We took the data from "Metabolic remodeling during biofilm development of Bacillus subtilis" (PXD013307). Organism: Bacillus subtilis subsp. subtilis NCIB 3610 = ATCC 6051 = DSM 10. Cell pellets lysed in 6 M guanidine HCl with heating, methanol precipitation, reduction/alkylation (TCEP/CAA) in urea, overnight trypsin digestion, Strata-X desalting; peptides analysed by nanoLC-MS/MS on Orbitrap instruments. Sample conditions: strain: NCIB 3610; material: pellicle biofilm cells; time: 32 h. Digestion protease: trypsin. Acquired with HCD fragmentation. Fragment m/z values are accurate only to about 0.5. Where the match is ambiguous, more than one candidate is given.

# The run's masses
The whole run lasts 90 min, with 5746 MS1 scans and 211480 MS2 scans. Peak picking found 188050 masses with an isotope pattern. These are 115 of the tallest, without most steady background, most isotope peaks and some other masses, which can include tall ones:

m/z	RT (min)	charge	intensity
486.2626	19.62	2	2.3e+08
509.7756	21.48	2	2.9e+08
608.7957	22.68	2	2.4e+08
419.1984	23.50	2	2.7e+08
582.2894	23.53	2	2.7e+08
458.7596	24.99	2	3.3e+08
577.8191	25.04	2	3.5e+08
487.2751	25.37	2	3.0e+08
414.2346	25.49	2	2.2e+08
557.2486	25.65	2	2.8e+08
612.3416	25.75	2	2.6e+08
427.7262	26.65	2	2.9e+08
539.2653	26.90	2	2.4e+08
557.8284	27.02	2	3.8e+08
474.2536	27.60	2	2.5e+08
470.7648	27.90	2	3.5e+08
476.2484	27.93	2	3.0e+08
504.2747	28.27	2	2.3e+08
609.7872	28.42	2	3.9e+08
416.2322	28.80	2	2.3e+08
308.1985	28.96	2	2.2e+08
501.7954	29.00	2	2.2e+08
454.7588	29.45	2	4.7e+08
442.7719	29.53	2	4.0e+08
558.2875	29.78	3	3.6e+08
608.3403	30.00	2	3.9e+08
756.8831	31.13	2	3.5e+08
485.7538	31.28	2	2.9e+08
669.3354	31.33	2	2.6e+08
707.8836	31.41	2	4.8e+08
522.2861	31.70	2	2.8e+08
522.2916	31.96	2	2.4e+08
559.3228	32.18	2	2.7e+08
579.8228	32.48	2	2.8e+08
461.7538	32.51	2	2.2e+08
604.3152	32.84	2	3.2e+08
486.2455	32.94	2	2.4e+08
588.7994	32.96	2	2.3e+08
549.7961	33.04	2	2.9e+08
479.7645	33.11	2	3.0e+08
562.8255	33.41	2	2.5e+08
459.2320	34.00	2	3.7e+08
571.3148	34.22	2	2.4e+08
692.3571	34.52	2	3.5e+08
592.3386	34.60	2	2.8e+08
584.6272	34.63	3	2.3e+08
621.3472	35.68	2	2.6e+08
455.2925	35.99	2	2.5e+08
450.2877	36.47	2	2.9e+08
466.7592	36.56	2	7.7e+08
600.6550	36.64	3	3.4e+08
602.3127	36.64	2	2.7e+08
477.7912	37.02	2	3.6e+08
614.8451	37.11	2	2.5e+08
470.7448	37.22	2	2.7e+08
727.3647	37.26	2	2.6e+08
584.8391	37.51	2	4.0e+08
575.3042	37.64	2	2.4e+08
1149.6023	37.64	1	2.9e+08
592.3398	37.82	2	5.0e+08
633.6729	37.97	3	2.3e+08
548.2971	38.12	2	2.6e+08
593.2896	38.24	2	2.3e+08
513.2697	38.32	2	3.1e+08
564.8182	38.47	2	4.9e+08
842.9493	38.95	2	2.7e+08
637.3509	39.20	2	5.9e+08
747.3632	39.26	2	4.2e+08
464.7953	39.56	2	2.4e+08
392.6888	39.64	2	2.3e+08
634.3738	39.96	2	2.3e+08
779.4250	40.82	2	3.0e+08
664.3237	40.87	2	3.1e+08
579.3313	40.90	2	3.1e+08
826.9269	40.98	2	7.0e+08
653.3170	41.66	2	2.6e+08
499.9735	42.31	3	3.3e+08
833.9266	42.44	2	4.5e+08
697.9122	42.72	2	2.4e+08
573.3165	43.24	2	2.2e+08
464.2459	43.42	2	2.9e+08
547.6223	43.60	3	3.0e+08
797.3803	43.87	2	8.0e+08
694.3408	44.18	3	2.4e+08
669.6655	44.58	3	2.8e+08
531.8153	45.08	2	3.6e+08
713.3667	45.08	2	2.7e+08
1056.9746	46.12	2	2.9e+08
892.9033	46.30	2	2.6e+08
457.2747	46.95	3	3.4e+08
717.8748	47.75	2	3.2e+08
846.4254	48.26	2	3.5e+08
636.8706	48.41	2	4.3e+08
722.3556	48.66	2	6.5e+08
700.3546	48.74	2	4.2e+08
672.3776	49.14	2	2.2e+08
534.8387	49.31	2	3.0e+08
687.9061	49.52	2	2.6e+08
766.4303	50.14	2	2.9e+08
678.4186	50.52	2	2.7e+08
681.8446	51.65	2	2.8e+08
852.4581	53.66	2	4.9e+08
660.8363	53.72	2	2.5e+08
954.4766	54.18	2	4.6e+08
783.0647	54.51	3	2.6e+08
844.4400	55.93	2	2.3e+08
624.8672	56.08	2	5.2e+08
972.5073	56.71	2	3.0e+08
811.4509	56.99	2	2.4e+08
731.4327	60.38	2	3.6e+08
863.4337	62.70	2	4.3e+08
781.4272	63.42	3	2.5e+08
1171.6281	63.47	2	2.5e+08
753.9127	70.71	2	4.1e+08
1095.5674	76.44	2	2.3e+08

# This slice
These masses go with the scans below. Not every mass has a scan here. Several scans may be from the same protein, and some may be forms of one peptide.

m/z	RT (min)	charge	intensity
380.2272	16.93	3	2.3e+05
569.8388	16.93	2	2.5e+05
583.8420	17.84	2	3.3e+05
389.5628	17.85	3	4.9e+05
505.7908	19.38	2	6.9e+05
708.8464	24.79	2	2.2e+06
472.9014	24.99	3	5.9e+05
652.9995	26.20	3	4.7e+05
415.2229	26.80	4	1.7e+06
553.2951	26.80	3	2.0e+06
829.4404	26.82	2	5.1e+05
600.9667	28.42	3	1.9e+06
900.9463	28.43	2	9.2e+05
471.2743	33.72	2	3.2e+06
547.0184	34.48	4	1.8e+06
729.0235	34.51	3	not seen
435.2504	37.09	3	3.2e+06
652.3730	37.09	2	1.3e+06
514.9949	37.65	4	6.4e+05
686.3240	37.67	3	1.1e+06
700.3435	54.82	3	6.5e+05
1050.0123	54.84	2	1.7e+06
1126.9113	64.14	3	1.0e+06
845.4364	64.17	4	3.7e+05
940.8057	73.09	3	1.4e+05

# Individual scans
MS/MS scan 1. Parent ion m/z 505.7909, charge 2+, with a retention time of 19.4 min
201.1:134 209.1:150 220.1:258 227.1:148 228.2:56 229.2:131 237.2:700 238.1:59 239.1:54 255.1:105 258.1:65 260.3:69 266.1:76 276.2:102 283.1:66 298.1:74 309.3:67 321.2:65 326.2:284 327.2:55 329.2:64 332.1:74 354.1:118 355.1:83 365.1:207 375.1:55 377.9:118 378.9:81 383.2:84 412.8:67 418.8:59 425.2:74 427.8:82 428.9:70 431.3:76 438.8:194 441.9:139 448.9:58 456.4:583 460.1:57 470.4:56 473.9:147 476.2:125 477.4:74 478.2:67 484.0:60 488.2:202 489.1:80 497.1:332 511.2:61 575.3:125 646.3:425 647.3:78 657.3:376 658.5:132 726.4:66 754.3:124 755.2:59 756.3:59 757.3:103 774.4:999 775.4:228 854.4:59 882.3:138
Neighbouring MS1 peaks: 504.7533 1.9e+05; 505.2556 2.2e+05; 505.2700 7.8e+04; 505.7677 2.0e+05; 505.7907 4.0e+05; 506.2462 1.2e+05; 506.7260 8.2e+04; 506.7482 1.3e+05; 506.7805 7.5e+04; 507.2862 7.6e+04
Call: VHQAVTSLR (prob. 0.99)
Peak assignments:
y3 375.1
y4 476.2
y5 575.3
y6 646.3
y7 774.4
y8++ 456.4
b2 237.2
b3 365.1
a2 209.1
precursor-H2O++ 497.1
y6 13C 647.3
y7 13C 775.4

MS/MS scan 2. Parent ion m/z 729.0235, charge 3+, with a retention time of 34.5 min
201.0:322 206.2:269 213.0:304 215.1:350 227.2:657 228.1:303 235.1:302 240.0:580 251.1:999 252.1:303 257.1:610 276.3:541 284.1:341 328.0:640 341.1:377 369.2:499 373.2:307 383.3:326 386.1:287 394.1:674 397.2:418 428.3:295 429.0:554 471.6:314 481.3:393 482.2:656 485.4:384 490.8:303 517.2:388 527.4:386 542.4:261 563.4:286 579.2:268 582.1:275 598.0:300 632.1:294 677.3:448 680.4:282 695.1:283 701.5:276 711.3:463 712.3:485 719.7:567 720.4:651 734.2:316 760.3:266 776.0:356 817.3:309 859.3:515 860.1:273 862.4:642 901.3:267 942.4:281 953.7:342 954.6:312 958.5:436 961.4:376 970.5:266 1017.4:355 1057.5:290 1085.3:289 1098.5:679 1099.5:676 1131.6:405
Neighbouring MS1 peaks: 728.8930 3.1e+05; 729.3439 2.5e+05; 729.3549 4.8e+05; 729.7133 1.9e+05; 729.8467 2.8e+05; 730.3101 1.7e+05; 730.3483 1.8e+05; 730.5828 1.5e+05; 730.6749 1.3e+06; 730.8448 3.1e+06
Call: MFDIEEAHNPAIYHVDRK (prob. 0.90)
Peak assignments:
y4 517.2
y6 817.3
y9 1098.5
y12++ 711.3
b3 394.1
b17+++ 680.4
a2 251.1
y15+++ or y10-H2O++ 598.0

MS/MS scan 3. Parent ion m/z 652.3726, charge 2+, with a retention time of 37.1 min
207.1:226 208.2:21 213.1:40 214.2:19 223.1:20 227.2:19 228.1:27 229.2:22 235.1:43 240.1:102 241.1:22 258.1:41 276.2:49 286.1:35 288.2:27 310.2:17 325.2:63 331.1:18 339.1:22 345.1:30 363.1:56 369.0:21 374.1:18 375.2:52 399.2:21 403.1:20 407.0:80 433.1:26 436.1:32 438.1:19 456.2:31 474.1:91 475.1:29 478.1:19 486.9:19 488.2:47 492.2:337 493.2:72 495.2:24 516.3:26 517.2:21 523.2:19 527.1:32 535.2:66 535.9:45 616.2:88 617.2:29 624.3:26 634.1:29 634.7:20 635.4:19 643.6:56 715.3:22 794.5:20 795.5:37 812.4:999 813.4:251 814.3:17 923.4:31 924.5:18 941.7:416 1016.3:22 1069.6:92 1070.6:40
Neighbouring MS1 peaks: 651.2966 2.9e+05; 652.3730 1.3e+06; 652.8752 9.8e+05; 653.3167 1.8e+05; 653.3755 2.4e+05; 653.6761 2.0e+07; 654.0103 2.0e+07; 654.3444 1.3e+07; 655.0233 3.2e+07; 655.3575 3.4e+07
Call: SFKEPVQLSLR (prob. 0.99)
Peak assignments:
y2 288.2
y3 375.2
y4 488.2
y5 616.2
y6 715.3
y7 812.4
y9 1069.6
y9++ 535.2
b2 235.1
b3 363.1
b4 492.2
y7-NH3 795.5
y8-H2O 923.4
b3-H2O 345.1
b4-H2O 474.1
a2 207.1
b4 13C 493.2
y5 13C 617.2
y7 13C 813.4
y9 13C 1070.6

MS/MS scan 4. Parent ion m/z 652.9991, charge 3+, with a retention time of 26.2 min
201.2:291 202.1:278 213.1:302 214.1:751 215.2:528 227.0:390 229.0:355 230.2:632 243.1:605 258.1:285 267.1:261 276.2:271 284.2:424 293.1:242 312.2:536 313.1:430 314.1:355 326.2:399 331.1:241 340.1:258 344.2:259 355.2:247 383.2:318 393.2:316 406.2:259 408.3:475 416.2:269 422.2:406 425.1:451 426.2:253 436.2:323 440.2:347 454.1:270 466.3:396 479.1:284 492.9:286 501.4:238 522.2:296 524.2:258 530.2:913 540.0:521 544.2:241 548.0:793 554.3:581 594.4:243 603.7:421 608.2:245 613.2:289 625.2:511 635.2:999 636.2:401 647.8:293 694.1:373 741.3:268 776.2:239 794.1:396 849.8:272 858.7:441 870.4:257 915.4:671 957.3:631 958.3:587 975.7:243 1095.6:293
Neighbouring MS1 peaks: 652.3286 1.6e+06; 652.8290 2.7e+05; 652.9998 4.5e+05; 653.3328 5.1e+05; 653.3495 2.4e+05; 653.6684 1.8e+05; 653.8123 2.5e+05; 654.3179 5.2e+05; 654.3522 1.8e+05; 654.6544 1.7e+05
Call: KLETVYEHSEQFYKR (prob. 0.99)
Peak assignments:
y3 466.3
y4 613.2
y5 741.3
y6 870.4
y7 957.3
y7++ 479.1
y8++ 548.0
y10++ 694.1
y12++ 794.1
y13++ 858.7
y14++ 915.4
b9++ 544.2
b4-H2O 454.1
a2 214.1

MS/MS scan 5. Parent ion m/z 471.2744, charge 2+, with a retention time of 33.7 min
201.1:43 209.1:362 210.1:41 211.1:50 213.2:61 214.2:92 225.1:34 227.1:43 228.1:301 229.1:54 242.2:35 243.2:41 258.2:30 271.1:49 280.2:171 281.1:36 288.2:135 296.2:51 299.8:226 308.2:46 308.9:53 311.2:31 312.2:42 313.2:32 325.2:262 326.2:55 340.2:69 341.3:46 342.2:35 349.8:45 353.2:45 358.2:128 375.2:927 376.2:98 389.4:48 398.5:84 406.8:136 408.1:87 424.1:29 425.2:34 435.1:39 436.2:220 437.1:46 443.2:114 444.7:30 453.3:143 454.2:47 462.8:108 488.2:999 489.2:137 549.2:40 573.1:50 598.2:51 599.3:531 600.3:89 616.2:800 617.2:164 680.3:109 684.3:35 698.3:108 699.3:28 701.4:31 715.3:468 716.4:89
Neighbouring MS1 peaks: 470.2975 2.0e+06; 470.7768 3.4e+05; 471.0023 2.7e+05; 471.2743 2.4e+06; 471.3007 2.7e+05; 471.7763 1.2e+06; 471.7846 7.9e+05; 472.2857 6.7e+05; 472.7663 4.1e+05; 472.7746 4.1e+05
Against scan 3, the neutral mass is about 362.20 Da lighter. The peaks in common include that scan's y2, y3, y4, y5 and y6.
Call: EPVQLSLR (prob. 0.99)
Peak assignments:
y2 288.2
y3 375.2
y4 488.2
y5 616.2
y6 715.3
y7++ 406.8
b2 227.1
y2-NH3 271.1
y5-NH3 599.3
y5-H2O++ 299.8
b3-H2O 308.2
b4-H2O 436.2
b5-H2O 549.2
y3-NH3 or y6++ 358.2
y3 13C 376.2
y4 13C 489.2
y5-NH3 13C 600.3
y5 13C 617.2
y6 13C 716.4

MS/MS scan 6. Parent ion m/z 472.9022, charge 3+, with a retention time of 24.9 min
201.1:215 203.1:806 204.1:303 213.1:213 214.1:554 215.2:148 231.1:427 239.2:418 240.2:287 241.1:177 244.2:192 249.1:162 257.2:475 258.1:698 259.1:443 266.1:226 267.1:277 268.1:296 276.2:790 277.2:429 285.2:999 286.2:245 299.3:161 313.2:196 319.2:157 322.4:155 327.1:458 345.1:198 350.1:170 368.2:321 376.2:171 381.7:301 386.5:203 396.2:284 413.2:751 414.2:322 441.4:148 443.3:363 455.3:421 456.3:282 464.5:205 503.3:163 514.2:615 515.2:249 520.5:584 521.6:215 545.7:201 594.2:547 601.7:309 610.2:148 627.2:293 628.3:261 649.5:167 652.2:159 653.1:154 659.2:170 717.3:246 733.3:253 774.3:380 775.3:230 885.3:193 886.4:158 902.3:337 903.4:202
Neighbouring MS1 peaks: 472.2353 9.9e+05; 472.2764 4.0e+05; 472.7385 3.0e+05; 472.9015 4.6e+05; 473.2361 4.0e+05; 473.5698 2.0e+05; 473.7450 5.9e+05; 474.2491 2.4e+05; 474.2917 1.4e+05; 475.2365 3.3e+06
Call: TEFHQFITHEK (prob. 0.99)
Peak assignments:
y2 276.2
y3 413.2
y4 514.2
y6 774.3
y7 902.3
y8++ 520.5
y9++ 594.2
b2 231.1
b5++ 322.4
b2-H2O 213.1
b5-H2O++ 313.2
a2 203.1
a3 350.1
y6 13C 775.3

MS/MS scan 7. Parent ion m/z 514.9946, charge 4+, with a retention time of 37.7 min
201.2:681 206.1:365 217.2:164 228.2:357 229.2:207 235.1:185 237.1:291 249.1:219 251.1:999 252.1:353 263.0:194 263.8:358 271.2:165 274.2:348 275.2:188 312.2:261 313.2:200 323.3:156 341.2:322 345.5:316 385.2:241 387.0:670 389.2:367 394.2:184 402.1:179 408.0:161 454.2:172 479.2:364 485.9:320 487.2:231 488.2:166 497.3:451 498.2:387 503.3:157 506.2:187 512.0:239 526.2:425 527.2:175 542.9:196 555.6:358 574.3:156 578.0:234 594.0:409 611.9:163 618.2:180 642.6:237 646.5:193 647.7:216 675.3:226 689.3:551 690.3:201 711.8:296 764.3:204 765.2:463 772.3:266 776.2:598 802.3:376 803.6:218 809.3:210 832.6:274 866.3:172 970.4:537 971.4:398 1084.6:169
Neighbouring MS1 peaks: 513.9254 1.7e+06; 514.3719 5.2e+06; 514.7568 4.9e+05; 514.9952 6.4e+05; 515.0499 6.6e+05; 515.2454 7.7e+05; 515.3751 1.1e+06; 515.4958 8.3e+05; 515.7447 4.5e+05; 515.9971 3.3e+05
Against scan 2, this peptide measures about 128.10 Da lighter. Recurring here: scan 2's b3. Moved by the same mass: scan 2's y4 to 389.2 (y3 here), y6 to 689.3 (y5 here), y9 to 970.4 (y8 here).
Call: MFDIEEAHNPAIYHVDR (prob. 0.99)
Peak assignments:
y3 389.2
y4 526.2
y5 689.3
y6 802.3
y8 970.4
y8++ 485.9
y9 1084.6
y9++ 542.9
y10+++ 408.0
y12++ 711.8
y13++ 776.2
y14++ 832.6
y14+++ 555.6
b3 394.2
b6 765.2
b5-H2O 618.2
a2 251.1
y4 13C 527.2
y5 13C 690.3
y8 13C 971.4

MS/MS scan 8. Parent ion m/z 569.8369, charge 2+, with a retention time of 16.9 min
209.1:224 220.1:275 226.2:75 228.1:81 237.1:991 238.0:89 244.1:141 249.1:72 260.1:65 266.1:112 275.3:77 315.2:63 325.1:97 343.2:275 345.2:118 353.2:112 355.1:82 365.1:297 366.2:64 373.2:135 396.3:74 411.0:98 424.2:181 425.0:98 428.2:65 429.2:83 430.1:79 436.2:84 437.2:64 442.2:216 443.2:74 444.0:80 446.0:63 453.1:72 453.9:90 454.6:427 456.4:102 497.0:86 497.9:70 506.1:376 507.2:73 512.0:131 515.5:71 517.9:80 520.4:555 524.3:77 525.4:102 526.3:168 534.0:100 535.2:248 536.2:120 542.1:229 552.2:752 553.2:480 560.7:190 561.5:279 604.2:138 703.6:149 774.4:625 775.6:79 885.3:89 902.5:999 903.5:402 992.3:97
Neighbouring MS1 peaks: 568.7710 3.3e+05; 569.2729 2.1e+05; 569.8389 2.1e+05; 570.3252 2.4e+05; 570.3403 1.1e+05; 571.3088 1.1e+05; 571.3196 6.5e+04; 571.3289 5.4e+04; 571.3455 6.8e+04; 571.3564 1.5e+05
Against scan 1, the neutral mass is about 128.09 Da heavier. Shared peaks include that scan's b2 and b3. Moved by the same mass, divided by the ion's charge: scan 1's y4 to 604.2 (y5 here), y5 to 703.6 (y6 here), y6 to 774.4 (y7 here), y7 to 902.5 (y8 here), y8++ to 520.4 (y9++ here).
Call: VHQAVTSLRK (prob. 0.98)
Peak assignments:
y5 604.2
y6 703.6
y7 774.4
y8 902.5
y9++ 520.4
b2 237.1
b3 365.1
b4 436.2
b5 535.2
a2 209.1
precursor-H2O++ 560.7
b3 13C 366.2
y7 13C 775.6
y8 13C 903.5

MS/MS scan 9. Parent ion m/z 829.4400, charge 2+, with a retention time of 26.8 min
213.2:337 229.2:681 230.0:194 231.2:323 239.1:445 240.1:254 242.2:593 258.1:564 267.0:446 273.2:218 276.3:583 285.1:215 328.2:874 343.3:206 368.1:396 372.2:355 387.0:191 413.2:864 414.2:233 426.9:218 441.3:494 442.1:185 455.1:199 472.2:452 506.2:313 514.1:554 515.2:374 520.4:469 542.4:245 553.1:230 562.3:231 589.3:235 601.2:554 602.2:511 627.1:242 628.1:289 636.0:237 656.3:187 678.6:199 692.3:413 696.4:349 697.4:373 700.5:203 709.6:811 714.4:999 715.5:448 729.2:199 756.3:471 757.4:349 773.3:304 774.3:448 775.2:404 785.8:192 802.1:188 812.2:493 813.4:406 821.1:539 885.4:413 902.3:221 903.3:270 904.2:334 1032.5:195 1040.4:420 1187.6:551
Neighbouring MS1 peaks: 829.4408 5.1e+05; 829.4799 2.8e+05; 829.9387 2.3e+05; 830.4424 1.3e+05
Compared with scan 6, the neutral mass is about 241.18 Da heavier. Shared peaks include that scan's y2, y3, y4, y6, y7 and y8++. Moved by the same mass: scan 6's b2 to 472.2 (b4 here).
Call: LKTEFHQFITHEK (prob. 0.99)
Peak assignments:
y2 276.3
y3 413.2
y4 514.1
y5 627.1
y6 774.3
y7 902.3
y8++ 520.4
b2 242.2
b3 343.3
b4 472.2
b6 756.3
b4-NH3 455.1
b5-H2O 601.2
y3 13C 414.2

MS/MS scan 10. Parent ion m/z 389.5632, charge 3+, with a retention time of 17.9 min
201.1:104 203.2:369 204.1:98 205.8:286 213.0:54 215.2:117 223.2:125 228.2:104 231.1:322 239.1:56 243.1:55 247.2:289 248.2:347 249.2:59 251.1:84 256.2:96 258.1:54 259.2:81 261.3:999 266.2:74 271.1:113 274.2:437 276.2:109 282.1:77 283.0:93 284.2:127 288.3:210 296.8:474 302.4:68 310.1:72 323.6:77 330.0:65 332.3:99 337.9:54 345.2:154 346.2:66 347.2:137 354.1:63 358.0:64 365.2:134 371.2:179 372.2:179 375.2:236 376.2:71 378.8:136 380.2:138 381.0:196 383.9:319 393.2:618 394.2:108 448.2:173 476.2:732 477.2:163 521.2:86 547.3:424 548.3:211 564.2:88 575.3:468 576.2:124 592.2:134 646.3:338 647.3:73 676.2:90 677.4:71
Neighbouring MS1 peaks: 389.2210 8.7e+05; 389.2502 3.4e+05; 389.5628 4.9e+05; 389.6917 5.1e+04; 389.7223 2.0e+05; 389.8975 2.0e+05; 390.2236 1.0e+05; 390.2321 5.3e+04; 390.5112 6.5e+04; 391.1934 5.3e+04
Relative to scan 1, the neutral mass is about 156.10 Da heavier. Shared peaks include scan 1's y3, y4, y5 and y6. Shifted by that mass: scan 1's b2 to 393.2 (b3 here), b3 to 521.2 (b4 here).
Call: RVHQAVTSLR (prob. 0.99)
Peak assignments:
y3 375.2
y4 476.2
y5 575.3
y6 646.3
y6++ 323.6
b2 256.2
b3 393.2
b4 521.2
b4++ 261.3
b5 592.2
b5++ 296.8
b6+++ 231.1
y2-NH3 271.1
a3 365.2
precursor-H2O+++ 383.9
b3 13C 394.2
y4 13C 477.2
y5 13C 576.2
y6 13C 647.3

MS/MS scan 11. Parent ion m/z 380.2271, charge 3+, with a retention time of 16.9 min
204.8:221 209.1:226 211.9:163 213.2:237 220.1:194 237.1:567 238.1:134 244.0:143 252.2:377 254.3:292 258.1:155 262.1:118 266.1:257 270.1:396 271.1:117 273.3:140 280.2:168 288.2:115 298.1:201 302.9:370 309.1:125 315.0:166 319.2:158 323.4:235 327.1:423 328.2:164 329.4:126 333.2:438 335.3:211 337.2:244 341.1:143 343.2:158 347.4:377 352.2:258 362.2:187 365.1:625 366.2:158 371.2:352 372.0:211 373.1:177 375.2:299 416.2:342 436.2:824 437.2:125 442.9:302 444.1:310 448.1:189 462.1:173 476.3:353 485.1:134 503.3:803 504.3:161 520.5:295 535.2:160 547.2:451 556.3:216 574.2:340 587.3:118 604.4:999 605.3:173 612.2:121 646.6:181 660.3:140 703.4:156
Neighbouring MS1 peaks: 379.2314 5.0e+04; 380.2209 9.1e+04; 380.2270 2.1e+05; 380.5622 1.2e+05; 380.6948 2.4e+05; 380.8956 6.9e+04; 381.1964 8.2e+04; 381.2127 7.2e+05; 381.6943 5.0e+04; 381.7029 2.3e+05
The same neutral mass as scan 8, at another charge and at about the same time. Recurring here: that scan's b2, b3, b4, b5, y5, y6 and y9++.
Call: VHQAVTSLRK (prob. 0.99)
Peak assignments:
y3 416.2
y4 503.3
y4++ 252.2
y5 604.4
y5++ 302.9
y6 703.4
y6++ 352.2
y9++ 520.5
y9+++ 347.4
b2 237.1
b3 365.1
b4 436.2
b5 535.2
b7++ 362.2
a2 209.1
a3 337.2
b3 13C 366.2
b4 13C 437.2
y4 13C 504.3
y5 13C 605.3

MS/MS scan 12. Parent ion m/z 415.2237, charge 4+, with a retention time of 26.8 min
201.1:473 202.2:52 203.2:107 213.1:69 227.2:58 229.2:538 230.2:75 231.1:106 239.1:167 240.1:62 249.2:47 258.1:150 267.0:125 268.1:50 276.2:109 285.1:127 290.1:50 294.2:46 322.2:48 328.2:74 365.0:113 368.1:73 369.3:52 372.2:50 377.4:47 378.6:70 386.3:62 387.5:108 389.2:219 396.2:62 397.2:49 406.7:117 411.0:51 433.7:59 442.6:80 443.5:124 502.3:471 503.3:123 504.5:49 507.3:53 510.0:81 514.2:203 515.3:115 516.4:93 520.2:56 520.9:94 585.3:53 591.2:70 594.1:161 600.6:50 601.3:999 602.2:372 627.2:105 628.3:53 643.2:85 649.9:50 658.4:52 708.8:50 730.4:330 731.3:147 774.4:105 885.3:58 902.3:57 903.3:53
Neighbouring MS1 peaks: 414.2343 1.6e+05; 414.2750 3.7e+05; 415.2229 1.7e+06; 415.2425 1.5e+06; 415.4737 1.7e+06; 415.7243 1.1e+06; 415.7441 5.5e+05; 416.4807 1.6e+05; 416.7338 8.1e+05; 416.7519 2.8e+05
Same neutral mass as scan 9, in a different charge state and at about the same time. Recurring here: that scan's y2, y4, y5, y6, y7 and y8++.
Call: LKTEFHQFITHEK (prob. 0.99)
Peak assignments:
y2 276.2
y4 514.2
y5 627.2
y6 774.4
y6++ 387.5
y7 902.3
y8++ 520.2
y9++ 594.1
y10++ 658.4
y11++ 708.8
b5-H2O 601.3
y2-H2O or y4++ 258.1
b7++ or y7-H2O++ 442.6
b5-H2O 13C 602.2
y5 13C 628.3

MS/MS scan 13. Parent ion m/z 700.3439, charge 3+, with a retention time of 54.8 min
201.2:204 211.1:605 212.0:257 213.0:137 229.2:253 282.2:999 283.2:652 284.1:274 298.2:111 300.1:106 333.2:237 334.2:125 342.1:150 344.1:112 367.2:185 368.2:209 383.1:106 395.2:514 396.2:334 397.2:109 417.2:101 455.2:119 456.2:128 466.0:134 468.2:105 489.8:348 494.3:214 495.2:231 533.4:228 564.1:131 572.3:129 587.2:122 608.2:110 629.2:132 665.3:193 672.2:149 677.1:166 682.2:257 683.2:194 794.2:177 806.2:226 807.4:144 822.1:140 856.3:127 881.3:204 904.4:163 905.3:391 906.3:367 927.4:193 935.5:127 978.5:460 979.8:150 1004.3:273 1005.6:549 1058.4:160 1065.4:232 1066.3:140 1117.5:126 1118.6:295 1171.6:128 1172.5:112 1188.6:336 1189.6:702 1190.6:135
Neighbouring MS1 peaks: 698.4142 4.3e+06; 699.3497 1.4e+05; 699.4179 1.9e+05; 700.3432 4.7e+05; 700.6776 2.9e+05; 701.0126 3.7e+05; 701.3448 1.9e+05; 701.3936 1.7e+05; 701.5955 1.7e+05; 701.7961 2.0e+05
Call: YFQGYYLVSPSETFLER (prob. 0.99)
Peak assignments:
y3 417.2
y4 564.1
y5 665.3
y5++ 333.2
y7 881.3
y8 978.5
y8++ 489.8
y9 1065.4
y9++ 533.4
b7 935.5
a4 or b7++ 468.2
y9 13C 1066.3

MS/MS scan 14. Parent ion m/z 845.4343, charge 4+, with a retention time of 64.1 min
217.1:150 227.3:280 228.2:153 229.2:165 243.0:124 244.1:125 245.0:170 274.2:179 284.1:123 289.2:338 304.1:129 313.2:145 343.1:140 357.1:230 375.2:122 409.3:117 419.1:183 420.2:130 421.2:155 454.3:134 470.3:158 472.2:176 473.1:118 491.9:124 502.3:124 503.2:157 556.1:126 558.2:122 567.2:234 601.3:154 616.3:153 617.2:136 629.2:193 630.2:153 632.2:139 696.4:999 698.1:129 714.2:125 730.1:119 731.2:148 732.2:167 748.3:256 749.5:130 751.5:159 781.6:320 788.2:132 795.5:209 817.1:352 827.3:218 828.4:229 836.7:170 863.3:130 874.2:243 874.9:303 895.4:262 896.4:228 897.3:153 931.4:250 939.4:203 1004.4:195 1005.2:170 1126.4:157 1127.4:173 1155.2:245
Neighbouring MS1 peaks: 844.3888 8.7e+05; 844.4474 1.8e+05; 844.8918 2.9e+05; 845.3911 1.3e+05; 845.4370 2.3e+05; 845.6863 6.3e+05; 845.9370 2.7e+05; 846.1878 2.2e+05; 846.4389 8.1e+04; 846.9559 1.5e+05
Call: ILADSEIQSLGPFFLDAGIPEEYKLEVDNR (prob. 0.99)
Peak assignments:
y2 289.2
y4 503.2
y5 632.2
y11++ 696.4
y13++ 781.6
y15++ 874.9
y16++ 931.4
y17++ 1004.4
y19++ 1126.4
y20++ 1155.2
b2 227.3
b6 629.2
b11 1127.4
b9-H2O 939.4

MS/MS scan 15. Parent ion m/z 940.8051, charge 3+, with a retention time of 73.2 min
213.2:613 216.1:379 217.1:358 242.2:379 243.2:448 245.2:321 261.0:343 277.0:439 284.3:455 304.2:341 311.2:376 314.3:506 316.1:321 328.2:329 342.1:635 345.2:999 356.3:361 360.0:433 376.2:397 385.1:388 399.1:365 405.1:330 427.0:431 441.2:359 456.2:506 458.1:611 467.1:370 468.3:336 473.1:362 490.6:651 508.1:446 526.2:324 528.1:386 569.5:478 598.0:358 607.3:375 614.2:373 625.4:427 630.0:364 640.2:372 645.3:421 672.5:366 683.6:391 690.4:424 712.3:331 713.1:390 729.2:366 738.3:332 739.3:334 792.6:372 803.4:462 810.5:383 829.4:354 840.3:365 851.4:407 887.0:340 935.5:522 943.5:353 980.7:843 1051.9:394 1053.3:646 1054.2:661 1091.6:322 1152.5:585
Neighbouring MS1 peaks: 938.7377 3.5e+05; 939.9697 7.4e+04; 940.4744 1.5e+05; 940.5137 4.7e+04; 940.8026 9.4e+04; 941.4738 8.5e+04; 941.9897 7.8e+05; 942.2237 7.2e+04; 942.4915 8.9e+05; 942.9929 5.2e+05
Call: unknown

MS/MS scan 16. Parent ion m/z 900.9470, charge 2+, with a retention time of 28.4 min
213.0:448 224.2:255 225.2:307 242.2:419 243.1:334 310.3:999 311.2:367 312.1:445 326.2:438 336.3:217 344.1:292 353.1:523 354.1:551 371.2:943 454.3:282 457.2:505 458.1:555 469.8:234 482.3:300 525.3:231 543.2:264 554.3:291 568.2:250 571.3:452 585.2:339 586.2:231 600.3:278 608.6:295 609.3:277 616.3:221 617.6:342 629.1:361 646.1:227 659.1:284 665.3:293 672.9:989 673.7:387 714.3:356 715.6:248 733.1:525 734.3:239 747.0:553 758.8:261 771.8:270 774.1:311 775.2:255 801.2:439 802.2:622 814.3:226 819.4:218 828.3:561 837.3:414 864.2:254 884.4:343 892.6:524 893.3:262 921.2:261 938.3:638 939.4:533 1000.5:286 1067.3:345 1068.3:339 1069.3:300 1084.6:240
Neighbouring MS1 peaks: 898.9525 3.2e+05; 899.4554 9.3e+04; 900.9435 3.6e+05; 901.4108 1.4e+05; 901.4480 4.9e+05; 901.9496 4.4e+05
Against scan 4, this peptide measures about 156.10 Da lighter. Moved by the same mass, divided by the ion's charge: scan 4's y4 to 457.2 (y3 here), y5 to 585.2 (y4 here), y6 to 714.3 (y5 here), y7 to 801.2 (y6 here), y8++ to 469.8 (y7++ here).
Call: KLETVYEHSEQFYK (prob. 0.99)
Peak assignments:
y3 457.2
y4 585.2
y5 714.3
y6 801.2
y7 938.3
y7++ 469.8
y8 1067.3
y9++ 616.3
y10++ 665.3
b2 242.2
b3 371.2
b5 571.3
b6 734.3
b8 1000.5
y4-NH3 568.2
b2-H2O 224.2
b3-H2O 353.1
b4-H2O 454.3
b5-NH3 554.3
a5 543.2

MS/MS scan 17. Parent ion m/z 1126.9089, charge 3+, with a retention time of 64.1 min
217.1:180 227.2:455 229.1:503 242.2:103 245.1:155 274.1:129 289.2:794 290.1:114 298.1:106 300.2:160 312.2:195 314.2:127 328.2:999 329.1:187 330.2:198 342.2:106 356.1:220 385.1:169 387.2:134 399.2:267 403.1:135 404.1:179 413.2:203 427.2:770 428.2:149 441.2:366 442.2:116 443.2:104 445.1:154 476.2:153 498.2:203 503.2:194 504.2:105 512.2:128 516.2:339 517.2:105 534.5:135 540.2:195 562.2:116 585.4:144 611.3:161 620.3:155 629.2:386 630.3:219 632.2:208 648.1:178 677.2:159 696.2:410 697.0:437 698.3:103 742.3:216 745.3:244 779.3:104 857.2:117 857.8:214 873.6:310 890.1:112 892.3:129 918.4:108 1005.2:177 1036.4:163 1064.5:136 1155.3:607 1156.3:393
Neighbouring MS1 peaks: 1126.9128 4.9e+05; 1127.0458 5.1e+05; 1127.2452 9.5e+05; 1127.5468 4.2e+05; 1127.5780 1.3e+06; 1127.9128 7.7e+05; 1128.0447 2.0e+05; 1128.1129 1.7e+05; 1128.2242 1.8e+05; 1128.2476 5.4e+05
Same neutral mass as scan 14, at another charge and at about the same time. The peaks in common include that scan's b2, b6, y2, y4, y5 and y20++.
Call: ILADSEIQSLGPFFLDAGIPEEYKLEVDNR (prob. 0.99)
Peak assignments:
y2 289.2
y3 404.1
y4 503.2
y5 632.2
y6 745.3
y7 873.6
y8 1036.4
y20++ 1155.3
b2 227.2
b3 298.1
b4 413.2
b6 629.2
b7 742.3
y3-NH3 387.2
b6-H2O 611.3

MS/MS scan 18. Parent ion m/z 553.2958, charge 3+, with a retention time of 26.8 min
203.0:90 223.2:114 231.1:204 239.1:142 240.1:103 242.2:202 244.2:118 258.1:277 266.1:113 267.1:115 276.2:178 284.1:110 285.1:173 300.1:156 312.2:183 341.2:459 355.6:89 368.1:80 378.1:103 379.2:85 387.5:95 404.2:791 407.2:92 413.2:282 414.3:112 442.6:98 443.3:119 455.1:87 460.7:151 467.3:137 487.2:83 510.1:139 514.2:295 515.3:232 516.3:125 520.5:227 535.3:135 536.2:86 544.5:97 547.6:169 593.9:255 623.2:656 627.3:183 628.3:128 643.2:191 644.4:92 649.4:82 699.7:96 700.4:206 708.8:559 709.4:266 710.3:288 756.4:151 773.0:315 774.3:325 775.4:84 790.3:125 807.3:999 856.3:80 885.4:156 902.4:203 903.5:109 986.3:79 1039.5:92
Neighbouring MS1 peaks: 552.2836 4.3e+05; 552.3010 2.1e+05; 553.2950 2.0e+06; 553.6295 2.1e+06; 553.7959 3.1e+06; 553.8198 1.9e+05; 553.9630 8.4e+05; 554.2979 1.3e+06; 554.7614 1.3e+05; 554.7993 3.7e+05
Same neutral mass as scan 9, in a different charge state and at about the same time. Shared peaks include scan 9's b2, y2, y3, y4, y5, y6, y7 and y8++.
Call: LKTEFHQFITHEK (prob. 0.99)
Peak assignments:
y2 276.2
y3 413.2
y4 514.2
y5 627.3
y6 774.3
y7 902.4
y8 1039.5
y8++ 520.5
y9++ 593.9
y11++ 708.8
y12++ 773.0
b2 242.2
b10++ 623.2
a7 856.3
b7++ or y7-H2O++ 442.6
b6 or b12++ 756.4
precursor-H2O+++ 547.6
y6 13C 775.4
y7 13C 903.5

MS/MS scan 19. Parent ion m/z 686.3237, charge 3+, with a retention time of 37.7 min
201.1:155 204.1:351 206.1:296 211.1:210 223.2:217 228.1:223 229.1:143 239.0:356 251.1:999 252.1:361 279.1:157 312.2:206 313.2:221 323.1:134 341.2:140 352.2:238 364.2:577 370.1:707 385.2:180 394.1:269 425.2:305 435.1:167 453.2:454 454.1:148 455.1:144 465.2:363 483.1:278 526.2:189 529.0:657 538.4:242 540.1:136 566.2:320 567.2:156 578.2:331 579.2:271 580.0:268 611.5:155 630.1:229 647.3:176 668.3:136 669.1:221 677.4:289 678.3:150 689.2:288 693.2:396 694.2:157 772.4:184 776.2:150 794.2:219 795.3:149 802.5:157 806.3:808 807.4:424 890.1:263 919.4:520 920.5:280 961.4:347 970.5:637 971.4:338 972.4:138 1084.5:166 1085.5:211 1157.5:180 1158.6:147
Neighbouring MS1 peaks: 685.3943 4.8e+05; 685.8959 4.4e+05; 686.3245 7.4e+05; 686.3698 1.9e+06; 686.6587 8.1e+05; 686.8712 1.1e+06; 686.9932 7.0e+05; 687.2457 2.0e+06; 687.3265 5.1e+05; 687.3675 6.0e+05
The same neutral mass as scan 7, at another charge and at about the same time. Shared peaks include that scan's b3, y4, y5, y6, y8, y9 and y13++.
Call: MFDIEEAHNPAIYHVDR (prob. 0.90)
Peak assignments:
y4 526.2
y5 689.2
y6 802.5
y8 970.5
y9 1084.5
y10++ 611.5
y11++ 647.3
y13++ 776.2
y15++ 890.1
b2 279.1
b3 394.1
a2 251.1
y8 13C 971.4

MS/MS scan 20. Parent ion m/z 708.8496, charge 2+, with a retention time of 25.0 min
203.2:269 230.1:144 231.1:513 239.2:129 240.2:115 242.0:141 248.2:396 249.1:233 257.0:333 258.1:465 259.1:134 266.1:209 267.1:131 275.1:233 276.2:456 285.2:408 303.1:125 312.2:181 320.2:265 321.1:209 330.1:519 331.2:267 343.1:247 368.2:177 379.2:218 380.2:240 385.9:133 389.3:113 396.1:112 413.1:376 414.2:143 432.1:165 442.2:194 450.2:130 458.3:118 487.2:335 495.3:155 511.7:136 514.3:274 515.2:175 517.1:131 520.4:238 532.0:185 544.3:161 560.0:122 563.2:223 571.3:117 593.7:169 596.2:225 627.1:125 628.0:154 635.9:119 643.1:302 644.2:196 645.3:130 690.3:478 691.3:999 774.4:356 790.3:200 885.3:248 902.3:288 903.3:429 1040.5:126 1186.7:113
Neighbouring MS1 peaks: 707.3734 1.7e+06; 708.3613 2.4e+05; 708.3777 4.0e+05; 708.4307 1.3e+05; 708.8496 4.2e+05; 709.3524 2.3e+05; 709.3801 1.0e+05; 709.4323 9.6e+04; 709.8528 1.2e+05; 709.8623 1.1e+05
The same neutral mass as scan 6, at another charge and at about the same time. The peaks in common include that scan's b2, y2, y3, y4, y6, y7 and y8++.
Call: TEFHQFITHEK (prob. 0.99)
Peak assignments:
y2 276.2
y3 413.1
y4 514.3
y5 627.1
y6 774.4
y7 902.3
y8++ 520.4
y9 1186.7
y9++ 593.7
b2 231.1
b5 643.1
b6 790.3
b7 903.3
a2 203.2
a4 487.2
b7-H2O or y7-NH3 885.3
y3 13C 414.2

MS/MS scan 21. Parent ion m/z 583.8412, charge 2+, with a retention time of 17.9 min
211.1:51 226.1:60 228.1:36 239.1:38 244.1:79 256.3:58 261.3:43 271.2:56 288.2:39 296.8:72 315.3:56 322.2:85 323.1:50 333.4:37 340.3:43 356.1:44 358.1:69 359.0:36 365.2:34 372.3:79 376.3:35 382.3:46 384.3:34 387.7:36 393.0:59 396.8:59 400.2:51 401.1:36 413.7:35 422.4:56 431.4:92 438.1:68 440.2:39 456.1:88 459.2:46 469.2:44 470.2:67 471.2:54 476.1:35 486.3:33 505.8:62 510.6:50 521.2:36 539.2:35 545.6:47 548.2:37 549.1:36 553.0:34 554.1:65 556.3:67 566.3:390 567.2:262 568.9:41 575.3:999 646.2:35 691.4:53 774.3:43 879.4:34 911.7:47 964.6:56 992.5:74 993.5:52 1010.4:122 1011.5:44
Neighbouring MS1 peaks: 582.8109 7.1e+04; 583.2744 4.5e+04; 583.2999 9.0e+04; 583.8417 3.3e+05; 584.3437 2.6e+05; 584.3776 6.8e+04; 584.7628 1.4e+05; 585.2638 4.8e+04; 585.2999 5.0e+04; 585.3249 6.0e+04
Same neutral mass as scan 10, at another charge and at about the same time. The peaks in common include scan 10's b3, b4, y4, y5 and y6.
Call: RVHQAVTSLR (prob. 0.99)
Peak assignments:
y4 476.1
y5 575.3
y6 646.2
y8++ 456.1
y9 1010.4
b3 393.0
b4 521.2
b6 691.4
b8 879.4
y3-NH3 358.1
y4-NH3 459.2
b2-NH3 239.1
b3-NH3 376.3
b8-H2O++ 431.4
a2 228.1
a3 365.2
y9 13C 1011.5

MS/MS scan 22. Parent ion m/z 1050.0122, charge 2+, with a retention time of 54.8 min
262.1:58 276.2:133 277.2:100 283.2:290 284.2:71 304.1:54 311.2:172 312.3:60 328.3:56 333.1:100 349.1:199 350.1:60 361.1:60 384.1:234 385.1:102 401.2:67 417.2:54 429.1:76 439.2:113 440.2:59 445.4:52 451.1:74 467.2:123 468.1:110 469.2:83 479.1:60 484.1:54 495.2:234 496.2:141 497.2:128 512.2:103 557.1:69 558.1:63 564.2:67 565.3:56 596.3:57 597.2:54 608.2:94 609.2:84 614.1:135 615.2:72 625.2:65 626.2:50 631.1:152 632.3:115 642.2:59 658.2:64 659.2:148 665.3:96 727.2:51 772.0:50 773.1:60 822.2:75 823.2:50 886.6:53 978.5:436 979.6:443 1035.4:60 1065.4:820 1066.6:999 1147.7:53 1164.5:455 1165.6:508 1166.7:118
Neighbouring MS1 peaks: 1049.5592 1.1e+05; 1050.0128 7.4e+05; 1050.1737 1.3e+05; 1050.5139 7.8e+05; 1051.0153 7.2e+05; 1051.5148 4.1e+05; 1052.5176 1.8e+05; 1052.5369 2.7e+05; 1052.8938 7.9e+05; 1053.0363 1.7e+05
The same neutral mass as scan 13, in a different charge state and at about the same time. Shared peaks include that scan's y3, y4, y5, y8 and y9.
Call: YFQGYYLVSPSETFLER (prob. 0.99)
Peak assignments:
y2 304.1
y3 417.2
y4 564.2
y5 665.3
y8 978.5
y9 1065.4
y10 1164.5
b2 311.2
b3 439.2
b4 496.2
b5 659.2
b4-NH3 479.1
b5-NH3 642.2
a2 283.2

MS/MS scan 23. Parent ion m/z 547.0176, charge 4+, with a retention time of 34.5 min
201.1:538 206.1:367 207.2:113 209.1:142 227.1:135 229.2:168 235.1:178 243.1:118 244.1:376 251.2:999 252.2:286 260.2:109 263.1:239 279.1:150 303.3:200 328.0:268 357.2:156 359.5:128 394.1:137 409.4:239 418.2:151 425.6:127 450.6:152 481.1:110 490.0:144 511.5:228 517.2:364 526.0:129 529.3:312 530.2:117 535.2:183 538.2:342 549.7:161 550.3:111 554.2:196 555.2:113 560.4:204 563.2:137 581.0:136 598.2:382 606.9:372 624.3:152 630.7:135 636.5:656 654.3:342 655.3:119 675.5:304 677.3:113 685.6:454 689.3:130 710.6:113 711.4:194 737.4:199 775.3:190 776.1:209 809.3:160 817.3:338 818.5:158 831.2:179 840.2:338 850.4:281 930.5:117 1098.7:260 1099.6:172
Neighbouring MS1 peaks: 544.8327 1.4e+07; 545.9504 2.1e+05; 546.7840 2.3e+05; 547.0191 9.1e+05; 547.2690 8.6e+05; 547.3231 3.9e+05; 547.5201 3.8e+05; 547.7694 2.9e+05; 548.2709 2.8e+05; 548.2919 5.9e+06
The same neutral mass as scan 2, at another charge and at about the same time. The peaks in common include scan 2's b3, y4, y6 and y9.
Call: MFDIEEAHNPAIYHVDRK (prob. 0.99)
Peak assignments:
y2 303.3
y3 418.2
y4 517.2
y5 654.3
y5++ 328.0
y6 817.3
y6++ 409.4
y7 930.5
y9 1098.7
y9++ 549.7
y10++ 606.9
y11++ 675.5
y13++ 775.3
y14++ 840.2
y15+++ 598.2
b2 279.1
b3 394.1
a2 251.2
y16+++ or b5 636.5
y5 13C 655.3
y6 13C 818.5
y9 13C 1099.6

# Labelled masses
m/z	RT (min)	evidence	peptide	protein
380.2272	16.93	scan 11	VHQAVTSLRK	ykuI
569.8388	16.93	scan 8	VHQAVTSLRK	ykuI
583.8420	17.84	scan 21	RVHQAVTSLR	ykuI
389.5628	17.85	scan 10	RVHQAVTSLR	ykuI
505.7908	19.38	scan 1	VHQAVTSLR	ykuI
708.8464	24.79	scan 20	TEFHQFITHEK	ykuI
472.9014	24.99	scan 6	TEFHQFITHEK	ykuI
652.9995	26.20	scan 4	KLETVYEHSEQFYKR	ykuI
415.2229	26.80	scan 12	LKTEFHQFITHEK	ykuI
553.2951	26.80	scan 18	LKTEFHQFITHEK	ykuI
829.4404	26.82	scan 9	LKTEFHQFITHEK	ykuI
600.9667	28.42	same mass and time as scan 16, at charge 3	KLETVYEHSEQFYK	ykuI
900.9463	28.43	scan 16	KLETVYEHSEQFYK	ykuI
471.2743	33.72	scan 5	EPVQLSLR	yfkN
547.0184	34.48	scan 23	MFDIEEAHNPAIYHVDRK	yfkN
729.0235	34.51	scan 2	MFDIEEAHNPAIYHVDRK	yfkN
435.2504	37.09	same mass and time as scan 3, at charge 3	SFKEPVQLSLR	yfkN
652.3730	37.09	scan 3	SFKEPVQLSLR	yfkN
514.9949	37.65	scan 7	MFDIEEAHNPAIYHVDR	yfkN
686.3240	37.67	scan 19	MFDIEEAHNPAIYHVDR	yfkN
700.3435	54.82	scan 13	YFQGYYLVSPSETFLER	ykuI
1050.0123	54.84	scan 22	YFQGYYLVSPSETFLER	ykuI
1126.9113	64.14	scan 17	ILADSEIQSLGPFFLDAGIPEEYKLEVDNR	ykuI
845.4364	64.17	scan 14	ILADSEIQSLGPFFLDAGIPEEYKLEVDNR	ykuI
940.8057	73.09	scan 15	unlabelled	-

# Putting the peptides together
- Scans 1, 4, 6, 8, 9, 10, 11, 12, 13, 14, 16, 17, 18, 20, 21 and 22: 9 peptides of Uncharacterized EAL-domain containing protein YkuI (ykuI, O35014). These scans cover residues 38-67, 227-243, 250-262 and 264-288 of its 407 residues.
- Scans 2, 3, 5, 7, 19 and 23: 4 peptides of Trifunctional nucleotide phosphoesterase protein YfkN (yfkN, O34313). These scans cover residues 1293-1321 of its 1462 residues.